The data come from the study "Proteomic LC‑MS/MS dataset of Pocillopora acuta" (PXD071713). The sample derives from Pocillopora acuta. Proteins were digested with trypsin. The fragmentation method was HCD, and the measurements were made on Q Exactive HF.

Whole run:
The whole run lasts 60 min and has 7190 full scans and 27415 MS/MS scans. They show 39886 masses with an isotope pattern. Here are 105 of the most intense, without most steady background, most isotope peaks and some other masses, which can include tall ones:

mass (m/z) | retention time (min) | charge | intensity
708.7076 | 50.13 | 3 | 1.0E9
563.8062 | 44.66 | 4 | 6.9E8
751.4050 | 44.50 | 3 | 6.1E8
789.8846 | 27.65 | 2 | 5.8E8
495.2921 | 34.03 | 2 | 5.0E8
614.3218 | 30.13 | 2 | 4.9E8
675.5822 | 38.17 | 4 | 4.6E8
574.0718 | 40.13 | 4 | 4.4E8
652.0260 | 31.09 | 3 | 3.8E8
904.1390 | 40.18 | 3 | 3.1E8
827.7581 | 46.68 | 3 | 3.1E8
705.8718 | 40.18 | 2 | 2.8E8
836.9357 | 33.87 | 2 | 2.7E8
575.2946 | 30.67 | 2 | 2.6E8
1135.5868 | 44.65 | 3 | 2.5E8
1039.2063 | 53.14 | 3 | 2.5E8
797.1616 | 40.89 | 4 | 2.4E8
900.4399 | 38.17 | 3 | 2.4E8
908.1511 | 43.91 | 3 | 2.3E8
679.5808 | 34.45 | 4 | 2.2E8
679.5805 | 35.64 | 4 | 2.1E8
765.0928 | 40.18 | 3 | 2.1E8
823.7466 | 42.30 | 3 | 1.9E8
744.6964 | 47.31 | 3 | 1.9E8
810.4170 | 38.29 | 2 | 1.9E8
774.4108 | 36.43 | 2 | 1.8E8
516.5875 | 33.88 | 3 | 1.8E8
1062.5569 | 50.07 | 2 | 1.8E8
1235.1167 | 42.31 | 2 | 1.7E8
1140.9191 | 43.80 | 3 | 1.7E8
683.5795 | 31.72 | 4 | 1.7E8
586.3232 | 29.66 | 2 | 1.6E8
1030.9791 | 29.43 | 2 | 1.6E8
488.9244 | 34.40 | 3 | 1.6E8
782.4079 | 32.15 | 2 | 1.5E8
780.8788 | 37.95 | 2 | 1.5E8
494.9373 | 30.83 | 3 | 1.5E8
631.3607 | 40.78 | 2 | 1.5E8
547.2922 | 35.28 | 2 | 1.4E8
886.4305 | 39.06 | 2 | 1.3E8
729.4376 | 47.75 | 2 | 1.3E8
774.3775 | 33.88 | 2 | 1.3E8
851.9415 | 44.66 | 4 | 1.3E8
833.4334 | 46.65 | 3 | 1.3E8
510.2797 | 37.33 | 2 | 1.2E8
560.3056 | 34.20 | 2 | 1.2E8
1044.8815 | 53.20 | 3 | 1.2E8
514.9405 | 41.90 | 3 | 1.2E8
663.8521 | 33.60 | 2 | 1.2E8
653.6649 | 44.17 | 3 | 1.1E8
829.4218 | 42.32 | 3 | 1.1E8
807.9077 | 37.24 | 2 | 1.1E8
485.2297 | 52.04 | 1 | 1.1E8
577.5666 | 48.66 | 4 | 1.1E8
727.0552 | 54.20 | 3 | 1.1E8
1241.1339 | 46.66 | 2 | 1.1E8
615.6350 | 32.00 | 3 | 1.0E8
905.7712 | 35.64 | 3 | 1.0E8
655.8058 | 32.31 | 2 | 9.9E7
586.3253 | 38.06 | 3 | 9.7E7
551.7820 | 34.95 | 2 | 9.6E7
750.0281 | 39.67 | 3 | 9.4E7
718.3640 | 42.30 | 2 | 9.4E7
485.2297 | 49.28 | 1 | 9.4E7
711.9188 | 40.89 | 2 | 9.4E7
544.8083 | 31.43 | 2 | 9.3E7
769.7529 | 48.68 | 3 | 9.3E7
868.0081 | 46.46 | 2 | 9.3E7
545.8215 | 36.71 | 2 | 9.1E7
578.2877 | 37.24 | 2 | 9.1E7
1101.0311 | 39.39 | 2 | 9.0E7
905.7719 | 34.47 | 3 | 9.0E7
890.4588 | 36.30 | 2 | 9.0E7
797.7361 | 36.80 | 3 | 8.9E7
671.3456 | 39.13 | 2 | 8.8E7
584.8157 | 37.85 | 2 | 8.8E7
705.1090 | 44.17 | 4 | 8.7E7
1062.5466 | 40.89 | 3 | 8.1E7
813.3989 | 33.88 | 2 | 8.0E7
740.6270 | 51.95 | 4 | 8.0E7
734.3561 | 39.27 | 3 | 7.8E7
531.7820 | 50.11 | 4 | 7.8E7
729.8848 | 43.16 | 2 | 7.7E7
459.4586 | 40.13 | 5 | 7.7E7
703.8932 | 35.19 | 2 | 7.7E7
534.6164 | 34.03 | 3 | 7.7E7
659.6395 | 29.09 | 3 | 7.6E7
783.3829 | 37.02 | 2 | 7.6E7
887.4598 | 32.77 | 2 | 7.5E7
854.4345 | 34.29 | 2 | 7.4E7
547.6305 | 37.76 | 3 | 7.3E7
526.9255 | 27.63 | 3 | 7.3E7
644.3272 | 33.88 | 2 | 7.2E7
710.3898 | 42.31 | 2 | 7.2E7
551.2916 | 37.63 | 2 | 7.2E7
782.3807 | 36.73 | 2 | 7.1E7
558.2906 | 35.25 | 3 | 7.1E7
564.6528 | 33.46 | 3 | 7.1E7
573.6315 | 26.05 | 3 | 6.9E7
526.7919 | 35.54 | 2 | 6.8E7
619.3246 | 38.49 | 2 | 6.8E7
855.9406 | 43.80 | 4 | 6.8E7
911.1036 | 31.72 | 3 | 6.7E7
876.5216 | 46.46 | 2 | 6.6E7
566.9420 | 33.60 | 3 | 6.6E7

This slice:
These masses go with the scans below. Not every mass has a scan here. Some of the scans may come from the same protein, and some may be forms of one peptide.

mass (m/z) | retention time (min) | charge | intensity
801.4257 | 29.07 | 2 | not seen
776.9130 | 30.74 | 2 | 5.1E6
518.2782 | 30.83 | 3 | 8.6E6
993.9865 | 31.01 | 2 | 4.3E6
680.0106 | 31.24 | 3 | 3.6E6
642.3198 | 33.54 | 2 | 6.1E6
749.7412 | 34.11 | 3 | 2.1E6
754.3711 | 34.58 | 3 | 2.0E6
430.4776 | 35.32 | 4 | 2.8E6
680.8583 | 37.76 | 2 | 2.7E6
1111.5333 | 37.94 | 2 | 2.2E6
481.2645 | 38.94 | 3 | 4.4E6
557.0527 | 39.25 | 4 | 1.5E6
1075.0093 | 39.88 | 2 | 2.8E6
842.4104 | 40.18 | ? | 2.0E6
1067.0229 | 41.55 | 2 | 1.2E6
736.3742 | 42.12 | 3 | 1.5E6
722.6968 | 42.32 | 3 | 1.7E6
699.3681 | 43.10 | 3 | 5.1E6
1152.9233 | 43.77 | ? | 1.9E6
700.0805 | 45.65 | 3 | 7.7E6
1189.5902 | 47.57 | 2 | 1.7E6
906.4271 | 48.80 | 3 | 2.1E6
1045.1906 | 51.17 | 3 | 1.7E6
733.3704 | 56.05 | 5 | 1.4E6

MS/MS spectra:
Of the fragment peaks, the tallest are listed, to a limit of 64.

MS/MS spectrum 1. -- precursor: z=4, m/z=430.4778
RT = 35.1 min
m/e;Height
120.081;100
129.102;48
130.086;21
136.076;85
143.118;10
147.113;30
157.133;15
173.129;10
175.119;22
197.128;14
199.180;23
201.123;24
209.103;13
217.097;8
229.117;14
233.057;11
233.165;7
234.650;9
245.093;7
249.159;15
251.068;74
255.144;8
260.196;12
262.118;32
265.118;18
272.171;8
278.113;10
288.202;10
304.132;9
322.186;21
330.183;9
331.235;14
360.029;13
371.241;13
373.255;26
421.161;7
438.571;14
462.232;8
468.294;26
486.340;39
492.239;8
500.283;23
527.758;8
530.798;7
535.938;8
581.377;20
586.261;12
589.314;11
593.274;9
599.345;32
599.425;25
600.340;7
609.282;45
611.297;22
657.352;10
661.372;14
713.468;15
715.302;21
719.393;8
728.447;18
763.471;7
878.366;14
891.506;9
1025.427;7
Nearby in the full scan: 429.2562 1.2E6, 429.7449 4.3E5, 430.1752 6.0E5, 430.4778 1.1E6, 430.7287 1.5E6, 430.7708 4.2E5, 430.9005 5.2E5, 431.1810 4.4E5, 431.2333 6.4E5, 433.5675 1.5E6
Explained peaks: 120.081 (Imm-F); 129.102 (y1-H2O); 130.086 (y1-NH3); 136.076 (Imm-Y); 147.113 (y1); 234.650 (y4 2+); 249.159 (a2); 260.196 (y2); 322.186 (internal LHA); 331.235 (y3); 438.571 (y11 3+); 468.294 (y4); 535.938 (y13 3+); 581.377 (y5); 657.352 (y11 2+); 728.447 (y6); 891.506 (y7)
Rank 1: LYEHGVEYFLHAIK 99%
Protein: Uncharacterized protein (pdam_00002396, A0A3M6US90, Pocillopora damicornis)

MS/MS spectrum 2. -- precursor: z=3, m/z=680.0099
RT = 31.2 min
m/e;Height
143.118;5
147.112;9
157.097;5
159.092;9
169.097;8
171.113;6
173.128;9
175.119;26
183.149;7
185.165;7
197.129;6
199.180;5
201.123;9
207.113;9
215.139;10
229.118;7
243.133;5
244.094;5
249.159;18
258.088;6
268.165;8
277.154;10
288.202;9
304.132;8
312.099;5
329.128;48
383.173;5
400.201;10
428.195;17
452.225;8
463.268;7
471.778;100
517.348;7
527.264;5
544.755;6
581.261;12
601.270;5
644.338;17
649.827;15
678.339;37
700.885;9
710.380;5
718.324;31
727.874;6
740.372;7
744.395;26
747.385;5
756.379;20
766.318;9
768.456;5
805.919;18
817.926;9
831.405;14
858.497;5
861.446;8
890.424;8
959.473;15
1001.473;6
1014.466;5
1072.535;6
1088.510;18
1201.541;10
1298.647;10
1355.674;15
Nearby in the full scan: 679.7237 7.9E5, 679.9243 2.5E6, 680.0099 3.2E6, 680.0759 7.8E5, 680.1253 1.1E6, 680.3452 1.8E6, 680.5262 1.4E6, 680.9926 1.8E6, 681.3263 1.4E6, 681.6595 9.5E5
Explained peaks: 143.118 (internal AV-CO); 157.097 (internal VG); 169.097 (internal PA); 171.113 (internal AV); 175.119 (y1); 215.139 (internal IE-CO); 243.133 (internal IE); 258.088 (b2); 268.165 (internal PAV); 329.128 (b3); 400.201 (a4); 428.195 (b4); 452.225 (y3); 527.264 (b5); 544.755 (y8 2+); 581.261 (y4); 649.827 (y10 2+); 678.339 (y11 2+); 718.324 (y5); 727.874 (y12 2+); 740.372 (b8); 747.385 (y13-H2O 2+); 756.379 (y13 2+); 805.919 (y14 2+); 831.405 (y6); 959.473 (y7); 1088.510 (y8); 1298.647 (y10); 1355.674 (y11)
Rank 1: C[Carbamidomethyl]PAVVGVGPIEQLHEYNR 99%
Protein: Mitochondrial-processing peptidase subunit beta (pdam_00016064, A0A3M6TVL9, Pocillopora damicornis)

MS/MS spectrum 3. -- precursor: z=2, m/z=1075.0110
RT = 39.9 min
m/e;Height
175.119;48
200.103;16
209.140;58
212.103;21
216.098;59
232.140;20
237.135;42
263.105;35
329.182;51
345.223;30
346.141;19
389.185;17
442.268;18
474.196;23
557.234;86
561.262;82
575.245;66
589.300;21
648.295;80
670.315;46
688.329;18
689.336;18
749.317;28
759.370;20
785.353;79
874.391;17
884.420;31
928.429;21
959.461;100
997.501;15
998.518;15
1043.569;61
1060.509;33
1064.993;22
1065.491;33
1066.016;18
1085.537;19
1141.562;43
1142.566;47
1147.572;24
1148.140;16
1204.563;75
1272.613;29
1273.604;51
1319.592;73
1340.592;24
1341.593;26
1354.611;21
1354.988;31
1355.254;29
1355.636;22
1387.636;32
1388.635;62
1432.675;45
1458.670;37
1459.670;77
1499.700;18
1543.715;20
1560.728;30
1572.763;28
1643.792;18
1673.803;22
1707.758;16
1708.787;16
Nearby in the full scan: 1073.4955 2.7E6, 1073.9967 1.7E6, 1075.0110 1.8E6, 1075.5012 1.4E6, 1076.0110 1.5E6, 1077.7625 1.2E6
Explained peaks: 175.119 (y1); 216.098 (b2); 232.140 (y2); 329.182 (b3); 345.223 (y3); 389.185 (internal LM[Oxidation]Q); 442.268 (b4); 589.300 (b5); 749.317 (y6); 959.461 (y8); 1060.509 (y9); 1066.016 (precursor-H2O 2+); 1204.563 (y11); 1319.592 (y12); 1432.675 (y13); 1543.715 (b14-NH3); 1560.728 (b14); 1707.758 (y15)
Rank 1: TNILM[Oxidation]QLDGSTPIC[Carbamidomethyl]EDIGR 90%
Protein: Mitochondrial-processing peptidase subunit beta (pdam_00016064, A0A3M6TVL9, Pocillopora damicornis)

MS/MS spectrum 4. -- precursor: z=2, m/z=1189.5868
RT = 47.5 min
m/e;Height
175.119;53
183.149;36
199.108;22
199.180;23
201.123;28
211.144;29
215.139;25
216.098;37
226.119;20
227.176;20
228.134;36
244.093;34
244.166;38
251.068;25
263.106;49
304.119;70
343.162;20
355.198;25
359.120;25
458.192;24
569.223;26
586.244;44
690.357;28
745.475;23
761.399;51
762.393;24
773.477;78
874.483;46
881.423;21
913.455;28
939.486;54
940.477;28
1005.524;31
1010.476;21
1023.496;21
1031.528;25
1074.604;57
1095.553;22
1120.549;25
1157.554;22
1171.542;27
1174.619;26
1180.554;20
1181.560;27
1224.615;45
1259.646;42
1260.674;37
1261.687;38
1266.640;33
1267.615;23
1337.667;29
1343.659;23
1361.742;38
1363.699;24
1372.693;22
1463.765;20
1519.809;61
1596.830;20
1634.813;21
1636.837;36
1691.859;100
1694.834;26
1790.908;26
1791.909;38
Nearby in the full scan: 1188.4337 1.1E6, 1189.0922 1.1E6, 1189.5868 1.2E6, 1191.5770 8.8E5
Explained peaks: 175.119 (y1); 228.134 (b2); 343.162 (b3); 359.120 (internal DNE); 569.223 (b5-NH3); 586.244 (b5); 690.357 (y5); 761.399 (y6); 874.483 (y7); 1074.604 (y9); 1260.674 (y11); 1261.687 (y11 13C); 1361.742 (y12); 1519.809 (y14); 1634.813 (y15); 1691.859 (y16); 1790.908 (y17); 1791.909 (y17 13C)
Rank 1: VQDNEVGDGTTSVTVLAC[Carbamidomethyl]ELLR via the M+2 peak 95%
Protein: T-complex protein 1 subunit beta (pdam_00014615, A0A3M6UZI5, Pocillopora damicornis)

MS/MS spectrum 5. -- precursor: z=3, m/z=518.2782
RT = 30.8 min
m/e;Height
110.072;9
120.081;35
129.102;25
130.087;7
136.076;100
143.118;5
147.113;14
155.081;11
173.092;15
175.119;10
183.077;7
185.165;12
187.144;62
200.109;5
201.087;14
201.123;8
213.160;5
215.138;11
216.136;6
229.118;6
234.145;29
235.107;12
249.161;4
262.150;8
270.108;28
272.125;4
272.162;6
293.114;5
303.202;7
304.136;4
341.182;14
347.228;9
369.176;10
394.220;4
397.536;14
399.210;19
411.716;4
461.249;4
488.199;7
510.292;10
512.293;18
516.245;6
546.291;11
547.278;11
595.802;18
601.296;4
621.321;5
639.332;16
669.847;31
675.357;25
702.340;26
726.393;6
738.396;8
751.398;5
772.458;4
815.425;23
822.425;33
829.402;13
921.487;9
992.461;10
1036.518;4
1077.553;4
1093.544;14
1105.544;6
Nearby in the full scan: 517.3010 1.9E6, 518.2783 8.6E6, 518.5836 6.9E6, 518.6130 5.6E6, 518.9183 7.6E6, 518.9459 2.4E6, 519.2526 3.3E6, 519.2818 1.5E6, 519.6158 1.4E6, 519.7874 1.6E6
Explained peaks: 129.102 (y1-H2O); 130.087 (y1-NH3); 136.076 (Imm-Y); 147.113 (y1); 185.165 (internal LV-CO); 187.144 (a2); 201.123 (internal IS); 213.160 (internal LV); 215.138 (b2); 216.136 (y2-H2O); 229.118 (internal DL); 234.145 (y2); 293.114 (internal EY); 347.228 (y3); 399.210 (b7-H2O 2+); 510.292 (y4); 621.321 (y5-H2O); 639.332 (y5); 669.847 (y11 2+); 702.340 (b6); 726.393 (y12 2+); 738.396 (y6); 815.425 (b7)
Rank 1: TITRDDLVEYISK 99%
Protein: Mitochondrial-processing peptidase subunit beta (pdam_00016064, A0A3M6TVL9, Pocillopora damicornis)

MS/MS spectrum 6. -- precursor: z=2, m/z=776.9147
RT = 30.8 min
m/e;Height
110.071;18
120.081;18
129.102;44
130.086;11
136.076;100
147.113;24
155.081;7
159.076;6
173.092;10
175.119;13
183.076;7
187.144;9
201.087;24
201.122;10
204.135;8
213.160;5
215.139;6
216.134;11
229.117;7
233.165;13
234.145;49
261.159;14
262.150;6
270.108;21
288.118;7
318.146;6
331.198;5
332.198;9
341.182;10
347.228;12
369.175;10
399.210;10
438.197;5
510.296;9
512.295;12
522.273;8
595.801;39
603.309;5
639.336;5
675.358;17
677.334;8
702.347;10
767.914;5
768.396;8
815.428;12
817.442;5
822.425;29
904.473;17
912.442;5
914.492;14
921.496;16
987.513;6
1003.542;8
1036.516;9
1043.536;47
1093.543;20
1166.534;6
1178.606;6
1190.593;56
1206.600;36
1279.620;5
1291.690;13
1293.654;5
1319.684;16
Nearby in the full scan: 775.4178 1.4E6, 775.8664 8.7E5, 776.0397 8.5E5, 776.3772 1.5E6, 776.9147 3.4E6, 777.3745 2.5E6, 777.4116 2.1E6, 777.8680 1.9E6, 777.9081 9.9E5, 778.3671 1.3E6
Same neutral mass as scan 5, in a different charge state and at about the same time. Recurring here: that scan's b2, b6, b7, y1, y2, y3, y4 and y5.
Explained peaks: 129.102 (y1-H2O); 130.086 (y1-NH3); 136.076 (Imm-Y); 147.113 (y1); 187.144 (a2); 201.122 (internal IS); 213.160 (internal LV); 215.139 (b2); 216.134 (y2-H2O); 229.117 (internal DL); 234.145 (y2); 347.228 (y3); 399.210 (b7-H2O 2+); 510.296 (y4); 522.273 (b9 2+); 639.336 (y5); 702.347 (b6); 767.914 (precursor-H2O 2+); 768.396 (precursor-NH3 2+); 815.428 (b7); 914.492 (b8); 1043.536 (b9); 1178.606 (a10); 1206.600 (b10); 1291.690 (a11); 1319.684 (b11)
Rank 1: TITRDDLVEYISK 99%
Protein: Mitochondrial-processing peptidase subunit beta (pdam_00016064, A0A3M6TVL9, Pocillopora damicornis)

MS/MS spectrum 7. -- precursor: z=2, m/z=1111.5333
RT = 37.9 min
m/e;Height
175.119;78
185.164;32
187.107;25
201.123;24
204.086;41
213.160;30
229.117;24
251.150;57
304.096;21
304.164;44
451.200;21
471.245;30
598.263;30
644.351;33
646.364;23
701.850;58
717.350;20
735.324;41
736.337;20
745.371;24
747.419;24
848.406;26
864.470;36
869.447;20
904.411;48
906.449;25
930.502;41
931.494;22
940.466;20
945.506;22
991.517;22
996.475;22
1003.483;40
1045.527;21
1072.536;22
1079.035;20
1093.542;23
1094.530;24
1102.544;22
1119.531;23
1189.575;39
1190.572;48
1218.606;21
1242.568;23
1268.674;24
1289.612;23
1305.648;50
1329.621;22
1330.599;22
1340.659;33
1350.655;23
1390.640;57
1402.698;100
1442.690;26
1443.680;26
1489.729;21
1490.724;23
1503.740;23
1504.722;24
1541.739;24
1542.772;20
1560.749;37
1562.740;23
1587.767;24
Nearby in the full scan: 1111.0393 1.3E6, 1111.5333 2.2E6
Explained peaks: 185.164 (a2); 213.160 (b2); 451.200 (y4); 471.245 (b4); 598.263 (y5); 717.350 (b6); 735.324 (y6); 848.406 (y7); 869.447 (b8-H2O); 1072.536 (y9-NH3); 1242.568 (b11-NH3); 1390.640 (y12); 1503.740 (y13)
Rank 1: VIEEVM[Oxidation]IGEDQLLHFSGC[Carbamidomethyl]K via the M+2 peak 90%
Protein: T-complex protein 1 subunit beta (pdam_00014615, A0A3M6UZI5, Pocillopora damicornis)

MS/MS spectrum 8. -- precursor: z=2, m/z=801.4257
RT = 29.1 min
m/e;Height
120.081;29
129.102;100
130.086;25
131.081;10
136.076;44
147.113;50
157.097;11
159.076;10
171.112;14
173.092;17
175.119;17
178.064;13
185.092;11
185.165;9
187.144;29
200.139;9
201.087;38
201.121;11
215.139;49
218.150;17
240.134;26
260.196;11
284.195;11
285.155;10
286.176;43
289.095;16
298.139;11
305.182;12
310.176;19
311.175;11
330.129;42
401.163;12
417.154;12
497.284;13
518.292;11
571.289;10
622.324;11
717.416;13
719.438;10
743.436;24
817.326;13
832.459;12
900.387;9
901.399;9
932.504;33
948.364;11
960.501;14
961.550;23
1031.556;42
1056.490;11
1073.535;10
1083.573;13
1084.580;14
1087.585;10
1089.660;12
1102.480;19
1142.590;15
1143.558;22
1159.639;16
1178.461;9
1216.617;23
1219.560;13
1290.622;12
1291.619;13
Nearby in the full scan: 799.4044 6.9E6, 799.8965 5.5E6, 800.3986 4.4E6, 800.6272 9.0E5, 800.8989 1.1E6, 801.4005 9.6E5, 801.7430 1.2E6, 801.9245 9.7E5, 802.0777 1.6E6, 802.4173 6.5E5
Explained peaks: 129.102 (y1-H2O); 130.086 (y1-NH3); 147.113 (y1); 173.092 (a2); 201.087 (b2); 260.196 (y2); 286.176 (internal ATI); 330.129 (b3); 717.416 (y7); 932.504 (y9); 1159.639 (y11)
Rank 1: AEEIQVTNDGATILK 99%
Protein: T-complex protein 1 subunit beta (pdam_00014615, A0A3M6UZI5, Pocillopora damicornis)

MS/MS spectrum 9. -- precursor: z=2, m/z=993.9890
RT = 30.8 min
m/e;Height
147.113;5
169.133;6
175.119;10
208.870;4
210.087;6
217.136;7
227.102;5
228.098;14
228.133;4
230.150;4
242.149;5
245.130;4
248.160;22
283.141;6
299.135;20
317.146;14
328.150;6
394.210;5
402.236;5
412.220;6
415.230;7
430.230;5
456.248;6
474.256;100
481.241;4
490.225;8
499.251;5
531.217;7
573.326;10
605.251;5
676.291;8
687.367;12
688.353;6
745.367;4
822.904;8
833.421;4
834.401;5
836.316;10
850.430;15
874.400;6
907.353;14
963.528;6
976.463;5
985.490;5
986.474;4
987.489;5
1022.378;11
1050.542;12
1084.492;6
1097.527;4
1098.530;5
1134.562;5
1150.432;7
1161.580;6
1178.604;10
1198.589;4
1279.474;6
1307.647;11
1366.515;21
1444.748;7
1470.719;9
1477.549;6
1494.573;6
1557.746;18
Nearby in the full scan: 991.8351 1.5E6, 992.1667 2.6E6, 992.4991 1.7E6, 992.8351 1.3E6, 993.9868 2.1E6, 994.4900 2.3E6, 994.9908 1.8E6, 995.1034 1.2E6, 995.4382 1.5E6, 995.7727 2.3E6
Explained peaks: 147.113 (y1); 227.102 (internal PE); 228.098 (b3-H2O); 230.150 (y2-H2O); 248.160 (y2); 299.135 (b4-H2O); 317.146 (b4); 328.150 (internal PET); 402.236 (a5); 412.220 (b5-H2O); 430.230 (b5); 456.248 (y4-H2O); 474.256 (y4); 499.251 (b6-H2O); 573.326 (y5); 687.367 (y6); 850.430 (y7); 1050.542 (y9); 1161.580 (y10-NH3); 1178.604 (y10); 1307.647 (y11); 1470.719 (y12); 1557.746 (y13)
Rank 1: GSTALSYEQSLYNVPETK 99%
Protein: Mitochondrial-processing peptidase subunit beta (pdam_00016064, A0A3M6TVL9, Pocillopora damicornis)

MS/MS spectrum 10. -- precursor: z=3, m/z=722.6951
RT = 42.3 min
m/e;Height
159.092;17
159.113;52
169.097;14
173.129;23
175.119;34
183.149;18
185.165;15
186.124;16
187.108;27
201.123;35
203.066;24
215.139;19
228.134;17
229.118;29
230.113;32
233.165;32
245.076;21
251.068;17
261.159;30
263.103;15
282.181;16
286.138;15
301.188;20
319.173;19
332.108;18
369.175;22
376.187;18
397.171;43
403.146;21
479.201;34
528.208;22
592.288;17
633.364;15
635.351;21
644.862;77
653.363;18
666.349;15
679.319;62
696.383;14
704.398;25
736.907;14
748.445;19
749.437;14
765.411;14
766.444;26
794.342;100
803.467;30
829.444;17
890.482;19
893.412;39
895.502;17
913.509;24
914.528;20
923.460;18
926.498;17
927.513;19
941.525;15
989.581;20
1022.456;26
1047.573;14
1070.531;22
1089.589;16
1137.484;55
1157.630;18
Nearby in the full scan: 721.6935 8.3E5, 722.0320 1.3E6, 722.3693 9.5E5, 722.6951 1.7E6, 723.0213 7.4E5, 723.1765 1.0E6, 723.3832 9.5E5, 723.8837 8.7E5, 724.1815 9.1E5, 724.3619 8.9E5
Explained peaks: 175.119 (y1); 282.181 (internal PAI); 319.173 (y3); 376.187 (internal FID); 479.201 (y4); 592.288 (y5); 635.351 (b6-H2O); 653.363 (b6); 679.319 (y6); 748.445 (b7-H2O); 766.444 (b7); 794.342 (y7); 893.412 (y8); 895.502 (b8-H2O); 913.509 (b8); 1022.456 (y9); 1137.484 (y10)
Rank 1: ENKPAIIFIDEVDSLC[Carbamidomethyl]GSR via the M+3 peak 99%
Protein: Uncharacterized protein (pdam_00002396, A0A3M6US90, Pocillopora damicornis)

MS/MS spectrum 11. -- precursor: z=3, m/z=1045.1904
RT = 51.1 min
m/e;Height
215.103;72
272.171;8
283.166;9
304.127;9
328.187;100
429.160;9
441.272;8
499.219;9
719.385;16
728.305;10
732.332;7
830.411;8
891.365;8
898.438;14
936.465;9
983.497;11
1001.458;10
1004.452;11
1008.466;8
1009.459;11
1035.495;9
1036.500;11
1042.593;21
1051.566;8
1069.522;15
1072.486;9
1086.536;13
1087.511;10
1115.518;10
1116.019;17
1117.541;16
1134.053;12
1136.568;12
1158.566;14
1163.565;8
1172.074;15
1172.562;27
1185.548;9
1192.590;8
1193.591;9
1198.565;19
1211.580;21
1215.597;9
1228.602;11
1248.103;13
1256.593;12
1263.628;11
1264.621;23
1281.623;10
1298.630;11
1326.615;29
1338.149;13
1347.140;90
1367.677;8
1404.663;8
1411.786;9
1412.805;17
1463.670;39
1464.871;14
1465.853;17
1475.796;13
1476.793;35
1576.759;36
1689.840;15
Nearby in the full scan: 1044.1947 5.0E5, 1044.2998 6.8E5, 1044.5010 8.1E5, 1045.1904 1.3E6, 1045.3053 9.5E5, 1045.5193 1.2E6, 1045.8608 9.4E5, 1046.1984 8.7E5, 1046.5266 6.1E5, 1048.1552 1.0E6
Explained peaks: 215.103 (b2); 328.187 (b3); 441.272 (b4); 732.332 (y13 2+); 983.497 (y17 2+); 1051.566 (y10); 1069.522 (y19 2+); 1134.053 (y20 2+); 1198.565 (y21 2+); 1211.580 (y11); 1248.103 (y22 2+); 1298.630 (y23 2+); 1326.615 (y12); 1338.149 (y24-H2O 2+); 1347.140 (y24 2+); 1463.670 (y13); 1576.759 (y14); 1689.840 (y15)
Rank 1: DVLLPTVEEGDYLILHDC[Carbamidomethyl]GANSLSLFSR 99%
Protein: Orn/DAP/Arg decarboxylase 2 N-terminal domain-containing protein (pdam_00004637, A0A3M6UC58, Pocillopora damicornis)

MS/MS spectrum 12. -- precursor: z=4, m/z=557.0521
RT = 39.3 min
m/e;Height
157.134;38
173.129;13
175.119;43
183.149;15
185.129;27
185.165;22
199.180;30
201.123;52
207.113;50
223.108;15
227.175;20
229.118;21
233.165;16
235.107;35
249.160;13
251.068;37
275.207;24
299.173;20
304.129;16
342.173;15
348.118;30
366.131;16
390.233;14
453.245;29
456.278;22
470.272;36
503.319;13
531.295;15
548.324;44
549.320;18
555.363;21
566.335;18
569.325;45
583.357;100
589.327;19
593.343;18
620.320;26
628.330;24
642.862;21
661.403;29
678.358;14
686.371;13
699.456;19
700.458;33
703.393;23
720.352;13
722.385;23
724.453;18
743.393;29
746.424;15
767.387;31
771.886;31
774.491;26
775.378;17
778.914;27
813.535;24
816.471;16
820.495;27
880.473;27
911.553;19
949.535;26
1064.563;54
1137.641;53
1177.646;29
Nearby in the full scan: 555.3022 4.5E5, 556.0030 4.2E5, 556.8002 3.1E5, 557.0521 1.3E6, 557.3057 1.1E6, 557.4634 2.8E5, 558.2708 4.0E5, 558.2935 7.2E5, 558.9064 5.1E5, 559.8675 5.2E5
Explained peaks: 275.207 (y2); 348.118 (internal DSY-H2O); 366.131 (internal DSY); 390.233 (y3); 453.245 (b5-NH3); 470.272 (b5); 503.319 (y4); 555.363 (a6); 566.335 (b6-NH3); 583.357 (b6); 589.327 (y10 2+); 771.886 (y13 2+); 820.495 (y7); 949.535 (y8); 1064.563 (y9); 1177.646 (y10)
Rank 1: KLGGNLVDSYLDEGFLLDKK via the M+1 peak 99%
Protein: T-complex protein 1 subunit beta (pdam_00014615, A0A3M6UZI5, Pocillopora damicornis)

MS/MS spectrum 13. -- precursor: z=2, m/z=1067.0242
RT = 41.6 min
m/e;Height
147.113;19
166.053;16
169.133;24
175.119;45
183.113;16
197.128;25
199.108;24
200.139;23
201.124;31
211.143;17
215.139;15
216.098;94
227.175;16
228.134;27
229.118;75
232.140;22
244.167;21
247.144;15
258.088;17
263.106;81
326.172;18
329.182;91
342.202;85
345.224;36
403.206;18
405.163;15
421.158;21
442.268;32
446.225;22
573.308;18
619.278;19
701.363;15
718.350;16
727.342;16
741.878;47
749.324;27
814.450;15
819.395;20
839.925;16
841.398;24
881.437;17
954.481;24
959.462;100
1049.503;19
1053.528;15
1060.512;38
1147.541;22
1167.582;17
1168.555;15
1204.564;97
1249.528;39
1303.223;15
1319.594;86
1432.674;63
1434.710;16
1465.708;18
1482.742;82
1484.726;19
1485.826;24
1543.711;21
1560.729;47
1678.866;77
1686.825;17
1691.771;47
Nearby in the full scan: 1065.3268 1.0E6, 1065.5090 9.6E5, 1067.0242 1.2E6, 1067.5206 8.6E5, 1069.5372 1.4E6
Against scan 3, the neutral mass is about 15.97 Da lighter. Recurring here: that scan's y2, y3, y6, y8, y9, y11, y12 and y13. Shifted by that mass: scan 3's y15 to 1691.771.
Explained peaks: 175.119 (y1); 199.108 (internal TP); 200.139 (internal NI-CO); 201.124 (internal LD-CO); 211.143 (internal PI); 216.098 (b2); 227.175 (internal IL); 228.134 (internal NI); 229.118 (internal LD); 232.140 (y2); 329.182 (b3); 345.224 (y3); 442.268 (b4); 573.308 (b5); 701.363 (b6); 749.324 (y6); 814.450 (b7); 959.462 (y8); 1060.512 (y9); 1147.541 (y10); 1204.564 (y11); 1319.594 (y12); 1432.674 (y13); 1543.711 (y14-NH3); 1560.729 (y14); 1691.771 (y15)
Rank 1: TNILMQLDGSTPIC[Carbamidomethyl]EDIGR 99%
Protein: Mitochondrial-processing peptidase subunit beta (pdam_00016064, A0A3M6TVL9, Pocillopora damicornis)

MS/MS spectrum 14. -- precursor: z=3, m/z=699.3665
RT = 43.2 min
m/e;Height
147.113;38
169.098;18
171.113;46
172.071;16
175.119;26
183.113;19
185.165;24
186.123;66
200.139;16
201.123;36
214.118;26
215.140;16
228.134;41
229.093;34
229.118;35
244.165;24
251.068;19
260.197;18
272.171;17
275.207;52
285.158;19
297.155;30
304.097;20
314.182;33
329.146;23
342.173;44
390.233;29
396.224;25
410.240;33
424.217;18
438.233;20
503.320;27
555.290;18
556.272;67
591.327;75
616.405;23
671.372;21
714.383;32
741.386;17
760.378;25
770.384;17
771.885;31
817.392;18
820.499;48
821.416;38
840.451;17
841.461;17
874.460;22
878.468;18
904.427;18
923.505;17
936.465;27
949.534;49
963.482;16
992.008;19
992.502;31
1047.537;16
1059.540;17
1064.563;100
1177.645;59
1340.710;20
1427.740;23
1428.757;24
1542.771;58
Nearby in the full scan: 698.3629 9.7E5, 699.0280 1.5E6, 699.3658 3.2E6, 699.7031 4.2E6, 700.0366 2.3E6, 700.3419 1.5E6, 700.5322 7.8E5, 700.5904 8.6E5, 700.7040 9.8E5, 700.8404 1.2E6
Explained peaks: 147.113 (y1); 171.113 (b2); 172.071 (internal GN); 200.139 (a3); 201.123 (internal LD-CO); 228.134 (b3); 229.093 (internal GGN); 229.118 (internal LD); 275.207 (y2); 285.158 (internal GNL); 314.182 (a4); 342.173 (b4); 390.233 (y3); 438.233 (b5-NH3); 503.320 (y4); 616.405 (y5); 714.383 (y12 2+); 771.885 (y13 2+); 820.499 (y7); 821.416 (y14 2+); 949.534 (y8); 992.008 (y18 2+); 992.502 (y18 2+ 13C); 1047.537 (y9-NH3); 1064.563 (y9); 1177.645 (y10); 1340.710 (y11); 1427.740 (y12); 1542.771 (y13)
Rank 1: LGGNLVDSYLDEGFLLDKK 99%
Protein: T-complex protein 1 subunit beta (pdam_00014615, A0A3M6UZI5, Pocillopora damicornis)

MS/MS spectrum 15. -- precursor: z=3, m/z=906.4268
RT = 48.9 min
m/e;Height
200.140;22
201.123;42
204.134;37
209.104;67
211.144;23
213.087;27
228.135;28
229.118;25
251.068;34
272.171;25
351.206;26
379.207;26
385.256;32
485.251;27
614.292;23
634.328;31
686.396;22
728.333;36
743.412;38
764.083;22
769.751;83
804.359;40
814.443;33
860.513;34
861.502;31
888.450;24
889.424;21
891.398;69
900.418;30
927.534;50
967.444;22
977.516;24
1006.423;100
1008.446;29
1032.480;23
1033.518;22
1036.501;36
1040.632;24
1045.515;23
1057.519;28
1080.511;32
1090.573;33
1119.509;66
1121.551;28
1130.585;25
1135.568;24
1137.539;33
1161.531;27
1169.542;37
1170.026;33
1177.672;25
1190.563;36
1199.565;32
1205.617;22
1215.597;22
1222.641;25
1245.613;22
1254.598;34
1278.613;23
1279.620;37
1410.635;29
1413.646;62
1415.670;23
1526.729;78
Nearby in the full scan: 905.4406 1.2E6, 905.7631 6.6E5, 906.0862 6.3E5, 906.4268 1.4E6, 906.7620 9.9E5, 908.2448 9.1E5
Explained peaks: 204.134 (y2); 209.104 (b2); 351.206 (y3); 379.207 (b4); 804.359 (b7); 891.398 (y16-H2O 2+); 900.418 (y16 2+); 1032.480 (b9); 1135.568 (y10); 1161.531 (b10); 1169.542 (y20 2+); 1254.598 (y22 2+); 1279.620 (y12)
Rank 1: HAGLFYDLDEFESGLDRAEEAFGK via the M+1 peak 90%
Protein: Orn/DAP/Arg decarboxylase 2 N-terminal domain-containing protein (pdam_00004637, A0A3M6UC58, Pocillopora damicornis)

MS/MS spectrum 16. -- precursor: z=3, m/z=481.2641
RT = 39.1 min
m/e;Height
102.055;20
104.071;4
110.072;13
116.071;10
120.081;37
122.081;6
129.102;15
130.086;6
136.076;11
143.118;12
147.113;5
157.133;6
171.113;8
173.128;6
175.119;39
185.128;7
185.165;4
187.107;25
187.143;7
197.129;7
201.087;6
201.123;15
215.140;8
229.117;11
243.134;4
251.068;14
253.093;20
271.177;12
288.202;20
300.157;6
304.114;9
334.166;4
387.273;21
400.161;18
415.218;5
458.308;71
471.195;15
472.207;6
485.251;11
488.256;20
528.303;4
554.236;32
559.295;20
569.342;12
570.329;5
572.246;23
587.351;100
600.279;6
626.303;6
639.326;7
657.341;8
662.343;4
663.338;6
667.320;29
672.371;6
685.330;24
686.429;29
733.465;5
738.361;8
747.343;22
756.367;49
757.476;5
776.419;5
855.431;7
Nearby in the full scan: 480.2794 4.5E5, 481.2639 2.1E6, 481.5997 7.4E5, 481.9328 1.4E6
Explained peaks: 102.055 (Imm-E); 110.072 (Imm-H); 120.081 (Imm-F); 143.118 (internal AV-CO); 157.133 (internal LA-CO); 171.113 (internal AV); 175.119 (y1); 185.128 (internal LA); 187.143 (internal TL-CO); 197.129 (internal TL-H2O); 201.087 (internal EA); 201.123 (internal VE-CO); 215.140 (internal TL); 229.117 (internal VE); 253.093 (b2); 271.177 (y2-NH3); 288.202 (y2); 300.157 (internal AVE); 334.166 (b6-H2O 2+); 387.273 (y3); 400.161 (b3); 458.308 (y4); 471.195 (b4); 554.236 (b5-H2O); 569.342 (y5-H2O); 570.329 (y5-NH3); 572.246 (b5); 587.351 (y5); 667.320 (b6-H2O); 685.330 (b6); 738.361 (b7-H2O); 756.367 (b7); 855.431 (b8)
Rank 1: DHFATLAVEAVLR 99%
Protein: T-complex protein 1 subunit beta (pdam_00014615, A0A3M6UZI5, Pocillopora damicornis)

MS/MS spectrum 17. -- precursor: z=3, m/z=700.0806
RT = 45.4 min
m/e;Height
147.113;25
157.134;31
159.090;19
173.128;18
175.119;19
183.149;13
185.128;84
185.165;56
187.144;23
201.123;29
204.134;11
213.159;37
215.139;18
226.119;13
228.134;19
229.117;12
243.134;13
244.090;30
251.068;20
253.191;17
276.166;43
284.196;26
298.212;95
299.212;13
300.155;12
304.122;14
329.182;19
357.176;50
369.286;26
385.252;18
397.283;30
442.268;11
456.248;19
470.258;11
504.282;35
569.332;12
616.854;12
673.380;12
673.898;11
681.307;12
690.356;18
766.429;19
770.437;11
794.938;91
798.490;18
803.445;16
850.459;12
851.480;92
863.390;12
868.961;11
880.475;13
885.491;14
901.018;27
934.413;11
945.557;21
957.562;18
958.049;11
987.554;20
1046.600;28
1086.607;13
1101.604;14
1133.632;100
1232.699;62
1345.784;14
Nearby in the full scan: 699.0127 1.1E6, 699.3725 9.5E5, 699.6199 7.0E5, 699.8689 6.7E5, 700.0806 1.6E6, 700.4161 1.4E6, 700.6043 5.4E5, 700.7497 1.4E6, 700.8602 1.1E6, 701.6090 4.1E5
Explained peaks: 147.113 (y1); 157.134 (a2); 185.128 (b2); 185.165 (internal LV-CO); 213.159 (internal LV); 215.139 (internal EI-CO); 228.134 (internal LGG); 243.134 (internal EI); 284.196 (internal ALV); 298.212 (b3); 300.155 (internal GEI); 357.176 (internal LGGE); 369.286 (a4); 397.283 (b4); 616.854 (y11 2+); 766.429 (y14 2+); 794.938 (y15 2+); 798.490 (y7); 851.480 (y16 2+); 901.018 (y17 2+); 945.557 (y8); 957.562 (y18 2+); 1046.600 (y9); 1133.632 (y10); 1232.699 (y11); 1345.784 (y12)
Rank 1: LALVLGGEIVSTFGRPELVK 99%
Protein: T-complex protein 1 subunit beta (pdam_00014615, A0A3M6UZI5, Pocillopora damicornis)

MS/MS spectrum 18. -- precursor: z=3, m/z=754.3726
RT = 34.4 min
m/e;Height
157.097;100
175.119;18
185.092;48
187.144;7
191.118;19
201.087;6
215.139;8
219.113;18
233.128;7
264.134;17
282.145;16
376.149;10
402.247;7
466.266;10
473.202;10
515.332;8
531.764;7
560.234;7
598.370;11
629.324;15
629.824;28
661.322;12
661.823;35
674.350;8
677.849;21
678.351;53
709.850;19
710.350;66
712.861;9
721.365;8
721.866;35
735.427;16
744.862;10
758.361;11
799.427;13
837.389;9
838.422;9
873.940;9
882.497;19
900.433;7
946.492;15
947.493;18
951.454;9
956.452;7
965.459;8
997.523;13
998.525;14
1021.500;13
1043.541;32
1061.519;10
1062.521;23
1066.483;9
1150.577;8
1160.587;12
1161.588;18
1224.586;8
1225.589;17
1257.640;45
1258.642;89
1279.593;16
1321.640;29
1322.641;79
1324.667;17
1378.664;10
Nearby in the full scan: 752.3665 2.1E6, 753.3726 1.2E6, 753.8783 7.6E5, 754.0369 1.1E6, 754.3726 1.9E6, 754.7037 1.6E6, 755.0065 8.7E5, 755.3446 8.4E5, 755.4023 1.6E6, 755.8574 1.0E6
Explained peaks: 175.119 (y1); 191.118 (a2); 219.113 (b2); 674.350 (y5); 758.361 (y12 2+); 900.433 (y15 2+); 951.454 (y7); 956.452 (y16-NH3 2+); 1021.500 (y17 2+); 1066.483 (y8); 1279.593 (y10); 1378.664 (y11)
Rank 1: FALENGIHVNVDNYQELER via the M+1 peak 90%
Protein: Orn/DAP/Arg decarboxylase 2 N-terminal domain-containing protein (pdam_00004637, A0A3M6UC58, Pocillopora damicornis)

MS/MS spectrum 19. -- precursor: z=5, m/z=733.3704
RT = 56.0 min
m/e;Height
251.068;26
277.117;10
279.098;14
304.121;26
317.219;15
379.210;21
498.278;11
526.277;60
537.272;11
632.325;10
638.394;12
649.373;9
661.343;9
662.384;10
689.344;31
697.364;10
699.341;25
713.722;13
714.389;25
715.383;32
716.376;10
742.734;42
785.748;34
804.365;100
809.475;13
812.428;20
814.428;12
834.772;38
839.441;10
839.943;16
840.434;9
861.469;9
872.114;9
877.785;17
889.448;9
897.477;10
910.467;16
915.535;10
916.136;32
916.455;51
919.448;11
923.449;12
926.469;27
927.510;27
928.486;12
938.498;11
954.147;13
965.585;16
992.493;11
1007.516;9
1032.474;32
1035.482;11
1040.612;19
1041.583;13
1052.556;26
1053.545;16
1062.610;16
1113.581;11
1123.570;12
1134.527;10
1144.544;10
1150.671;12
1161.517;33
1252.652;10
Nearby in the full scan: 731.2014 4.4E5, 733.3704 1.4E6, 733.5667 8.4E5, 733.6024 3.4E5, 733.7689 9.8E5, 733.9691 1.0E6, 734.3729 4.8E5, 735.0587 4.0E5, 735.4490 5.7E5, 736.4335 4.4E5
Explained peaks: 277.117 (internal EF); 279.098 (internal YD); 317.219 (y3); 379.210 (b4); 526.277 (b5); 638.394 (y6); 649.373 (y12 2+); 661.343 (a6); 689.344 (b6); 713.722 (y20 3+); 742.734 (y21 3+); 785.748 (y22 3+); 804.365 (b7); 834.772 (y23 3+); 877.785 (y24 3+); 916.136 (y25 3+); 916.455 (precursor 4+); 927.510 (y17 2+); 965.585 (y9); 1032.474 (b9); 1041.583 (y19 2+); 1113.581 (y21 2+); 1161.517 (b10)
Rank 1: HAGLFYDLDEFESGLDRAEEAFGKDVLHAIAVK 99%
Protein: Orn/DAP/Arg decarboxylase 2 N-terminal domain-containing protein (pdam_00004637, A0A3M6UC58, Pocillopora damicornis)

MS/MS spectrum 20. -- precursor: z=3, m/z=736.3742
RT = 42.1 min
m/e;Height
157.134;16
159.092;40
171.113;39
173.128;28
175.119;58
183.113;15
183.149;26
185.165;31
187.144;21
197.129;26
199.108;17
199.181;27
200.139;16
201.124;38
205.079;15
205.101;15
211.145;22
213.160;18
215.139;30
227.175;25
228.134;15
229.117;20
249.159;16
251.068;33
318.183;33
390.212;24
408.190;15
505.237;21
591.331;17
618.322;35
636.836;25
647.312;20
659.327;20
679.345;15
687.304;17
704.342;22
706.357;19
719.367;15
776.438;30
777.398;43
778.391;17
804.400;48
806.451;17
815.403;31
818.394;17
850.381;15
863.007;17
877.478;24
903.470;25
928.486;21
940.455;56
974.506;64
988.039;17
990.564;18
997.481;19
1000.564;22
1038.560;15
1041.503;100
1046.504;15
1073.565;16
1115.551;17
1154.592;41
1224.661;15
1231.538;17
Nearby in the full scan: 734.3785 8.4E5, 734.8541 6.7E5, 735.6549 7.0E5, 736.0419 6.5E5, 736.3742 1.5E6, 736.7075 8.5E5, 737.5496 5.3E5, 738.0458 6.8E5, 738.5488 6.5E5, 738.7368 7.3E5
Explained peaks: 159.092 (Imm-W); 171.113 (b2); 175.119 (y1); 390.212 (y4); 505.237 (y5); 618.322 (y6); 804.400 (y7); 974.506 (y9); 1073.565 (y10)
Rank 1: VATEDSGLSTATVGLWIDAGSR via the M+1 peak 90%
Protein: Mitochondrial-processing peptidase subunit beta (pdam_00016064, A0A3M6TVL9, Pocillopora damicornis)

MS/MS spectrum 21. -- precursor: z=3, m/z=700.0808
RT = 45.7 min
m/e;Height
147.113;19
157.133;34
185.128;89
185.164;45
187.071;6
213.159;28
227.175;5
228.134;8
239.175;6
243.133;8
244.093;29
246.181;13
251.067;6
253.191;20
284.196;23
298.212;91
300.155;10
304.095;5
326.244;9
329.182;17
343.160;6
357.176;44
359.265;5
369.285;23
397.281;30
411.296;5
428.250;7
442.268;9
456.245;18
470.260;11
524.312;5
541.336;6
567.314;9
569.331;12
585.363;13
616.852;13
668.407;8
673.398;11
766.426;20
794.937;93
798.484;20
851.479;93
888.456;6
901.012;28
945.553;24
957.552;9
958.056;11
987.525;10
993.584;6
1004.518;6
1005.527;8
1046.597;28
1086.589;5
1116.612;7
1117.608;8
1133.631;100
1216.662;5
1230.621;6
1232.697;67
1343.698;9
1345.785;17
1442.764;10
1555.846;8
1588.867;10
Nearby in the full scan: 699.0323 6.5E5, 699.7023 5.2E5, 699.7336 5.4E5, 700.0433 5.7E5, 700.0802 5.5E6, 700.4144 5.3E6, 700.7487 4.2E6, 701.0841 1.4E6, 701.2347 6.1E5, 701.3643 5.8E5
Same precursor as scan 17 and at about the same time. Recurring here: scan 17's y11, y11 2+, y12, y14 2+, y15 2+, y16 2+, y17 2+ and y18 2+.
Explained peaks: 147.113 (y1); 157.133 (a2); 185.128 (b2); 185.164 (internal LV-CO); 187.071 (internal GE); 213.159 (internal LV); 228.134 (internal LGG); 243.133 (internal EI); 244.093 (internal GGE); 246.181 (y2); 284.196 (internal ALV); 298.212 (b3); 300.155 (internal GEI); 326.244 (internal LVL); 357.176 (internal LGGE); 359.265 (y3); 369.285 (a4); 397.281 (b4); 567.314 (y10 2+); 585.363 (y5); 616.852 (y11 2+); 673.398 (y12 2+); 766.426 (y14 2+); 794.937 (y15 2+); 798.484 (y7); 851.479 (y16 2+); 901.012 (y17 2+); 945.553 (y8); 957.552 (y18 2+); 958.056 (y18 2+ 13C); 1046.597 (y9); 1116.612 (y10-NH3); 1117.608 (y10-NH3 13C); 1133.631 (y10); 1232.697 (y11); 1345.785 (y12); 1588.867 (y15)
Rank 1: LALVLGGEIVSTFGRPELVK 99%
Protein: T-complex protein 1 subunit beta (pdam_00014615, A0A3M6UZI5, Pocillopora damicornis)

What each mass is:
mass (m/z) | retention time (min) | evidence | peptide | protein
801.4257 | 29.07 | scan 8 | AEEIQVTNDGATILK | T-complex protein 1 subunit beta (A0A3M6UZI5)
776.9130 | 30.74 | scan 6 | TITRDDLVEYISK | Mitochondrial-processing peptidase subunit beta (A0A3M6TVL9)
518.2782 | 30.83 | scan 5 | TITRDDLVEYISK | Mitochondrial-processing peptidase subunit beta (A0A3M6TVL9)
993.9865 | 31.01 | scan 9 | GSTALSYEQSLYNVPETK | Mitochondrial-processing peptidase subunit beta (A0A3M6TVL9)
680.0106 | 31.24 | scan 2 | C[Carbamidomethyl]PAVVGVGPIEQLHEYNR | Mitochondrial-processing peptidase subunit beta (A0A3M6TVL9)
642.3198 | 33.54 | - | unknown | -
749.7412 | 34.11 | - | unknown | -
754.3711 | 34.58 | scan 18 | FALENGIHVNVDNYQELER via the M+1 peak | Orn/DAP/Arg decarboxylase 2 N-terminal domain-containing protein (A0A3M6UC58)
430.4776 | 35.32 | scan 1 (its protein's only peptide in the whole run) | LYEHGVEYFLHAIK | Uncharacterized protein (A0A3M6US90) (rests on one peptide)
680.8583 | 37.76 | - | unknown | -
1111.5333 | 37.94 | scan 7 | VIEEVM[Oxidation]IGEDQLLHFSGC[Carbamidomethyl]K via the M+2 peak | T-complex protein 1 subunit beta (A0A3M6UZI5)
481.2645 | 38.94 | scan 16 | DHFATLAVEAVLR | T-complex protein 1 subunit beta (A0A3M6UZI5)
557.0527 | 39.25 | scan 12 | KLGGNLVDSYLDEGFLLDKK via the M+1 peak | T-complex protein 1 subunit beta (A0A3M6UZI5)
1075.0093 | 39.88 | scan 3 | TNILM[Oxidation]QLDGSTPIC[Carbamidomethyl]EDIGR | Mitochondrial-processing peptidase subunit beta (A0A3M6TVL9)
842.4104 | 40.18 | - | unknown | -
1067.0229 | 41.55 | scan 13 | TNILMQLDGSTPIC[Carbamidomethyl]EDIGR | Mitochondrial-processing peptidase subunit beta (A0A3M6TVL9)
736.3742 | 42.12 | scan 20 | VATEDSGLSTATVGLWIDAGSR via the M+1 peak | Mitochondrial-processing peptidase subunit beta (A0A3M6TVL9)
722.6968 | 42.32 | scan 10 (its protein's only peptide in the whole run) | ENKPAIIFIDEVDSLC[Carbamidomethyl]GSR via the M+3 peak | Uncharacterized protein (A0A3M6US90) (rests on one peptide)
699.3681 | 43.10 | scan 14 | LGGNLVDSYLDEGFLLDKK | T-complex protein 1 subunit beta (A0A3M6UZI5)
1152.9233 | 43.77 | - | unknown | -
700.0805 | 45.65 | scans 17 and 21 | LALVLGGEIVSTFGRPELVK | T-complex protein 1 subunit beta (A0A3M6UZI5)
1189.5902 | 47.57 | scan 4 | VQDNEVGDGTTSVTVLAC[Carbamidomethyl]ELLR via the M+2 peak | T-complex protein 1 subunit beta (A0A3M6UZI5)
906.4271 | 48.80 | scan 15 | HAGLFYDLDEFESGLDRAEEAFGK via the M+1 peak | Orn/DAP/Arg decarboxylase 2 N-terminal domain-containing protein (A0A3M6UC58)
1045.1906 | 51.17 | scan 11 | DVLLPTVEEGDYLILHDC[Carbamidomethyl]GANSLSLFSR | Orn/DAP/Arg decarboxylase 2 N-terminal domain-containing protein (A0A3M6UC58)
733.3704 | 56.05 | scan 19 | HAGLFYDLDEFESGLDRAEEAFGKDVLHAIAVK | Orn/DAP/Arg decarboxylase 2 N-terminal domain-containing protein (A0A3M6UC58)

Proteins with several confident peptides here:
- Scans 1 and 10: 2 peptides of Uncharacterized protein (pdam_00002396, A0A3M6US90, Pocillopora damicornis). These scans cover residues 27-40 and 173-191 of its 392 residues.
- Scans 2, 3, 5, 6, 9, 13 and 20: 5 peptides of Mitochondrial-processing peptidase subunit beta (pdam_00016064, A0A3M6TVL9, Pocillopora damicornis). These scans cover residues 38-55, 65-86, 216-228, 401-419 and 457-474 of its 484 residues.
- Scans 4, 7, 8, 12, 14, 16, 17 and 21: 7 peptides of T-complex protein 1 subunit beta (pdam_00014615, A0A3M6UZI5, Pocillopora damicornis). These scans cover residues 56-70, 88-109, 175-187, 202-221, 321-340 and 346-364 of its 567 residues.
- Scans 11, 15, 18 and 19: 4 peptides of Orn/DAP/Arg decarboxylase 2 N-terminal domain-containing protein (pdam_00004637, A0A3M6UC58, Pocillopora damicornis). These scans cover residues 33-65, 107-125 and 347-374 of its 412 residues.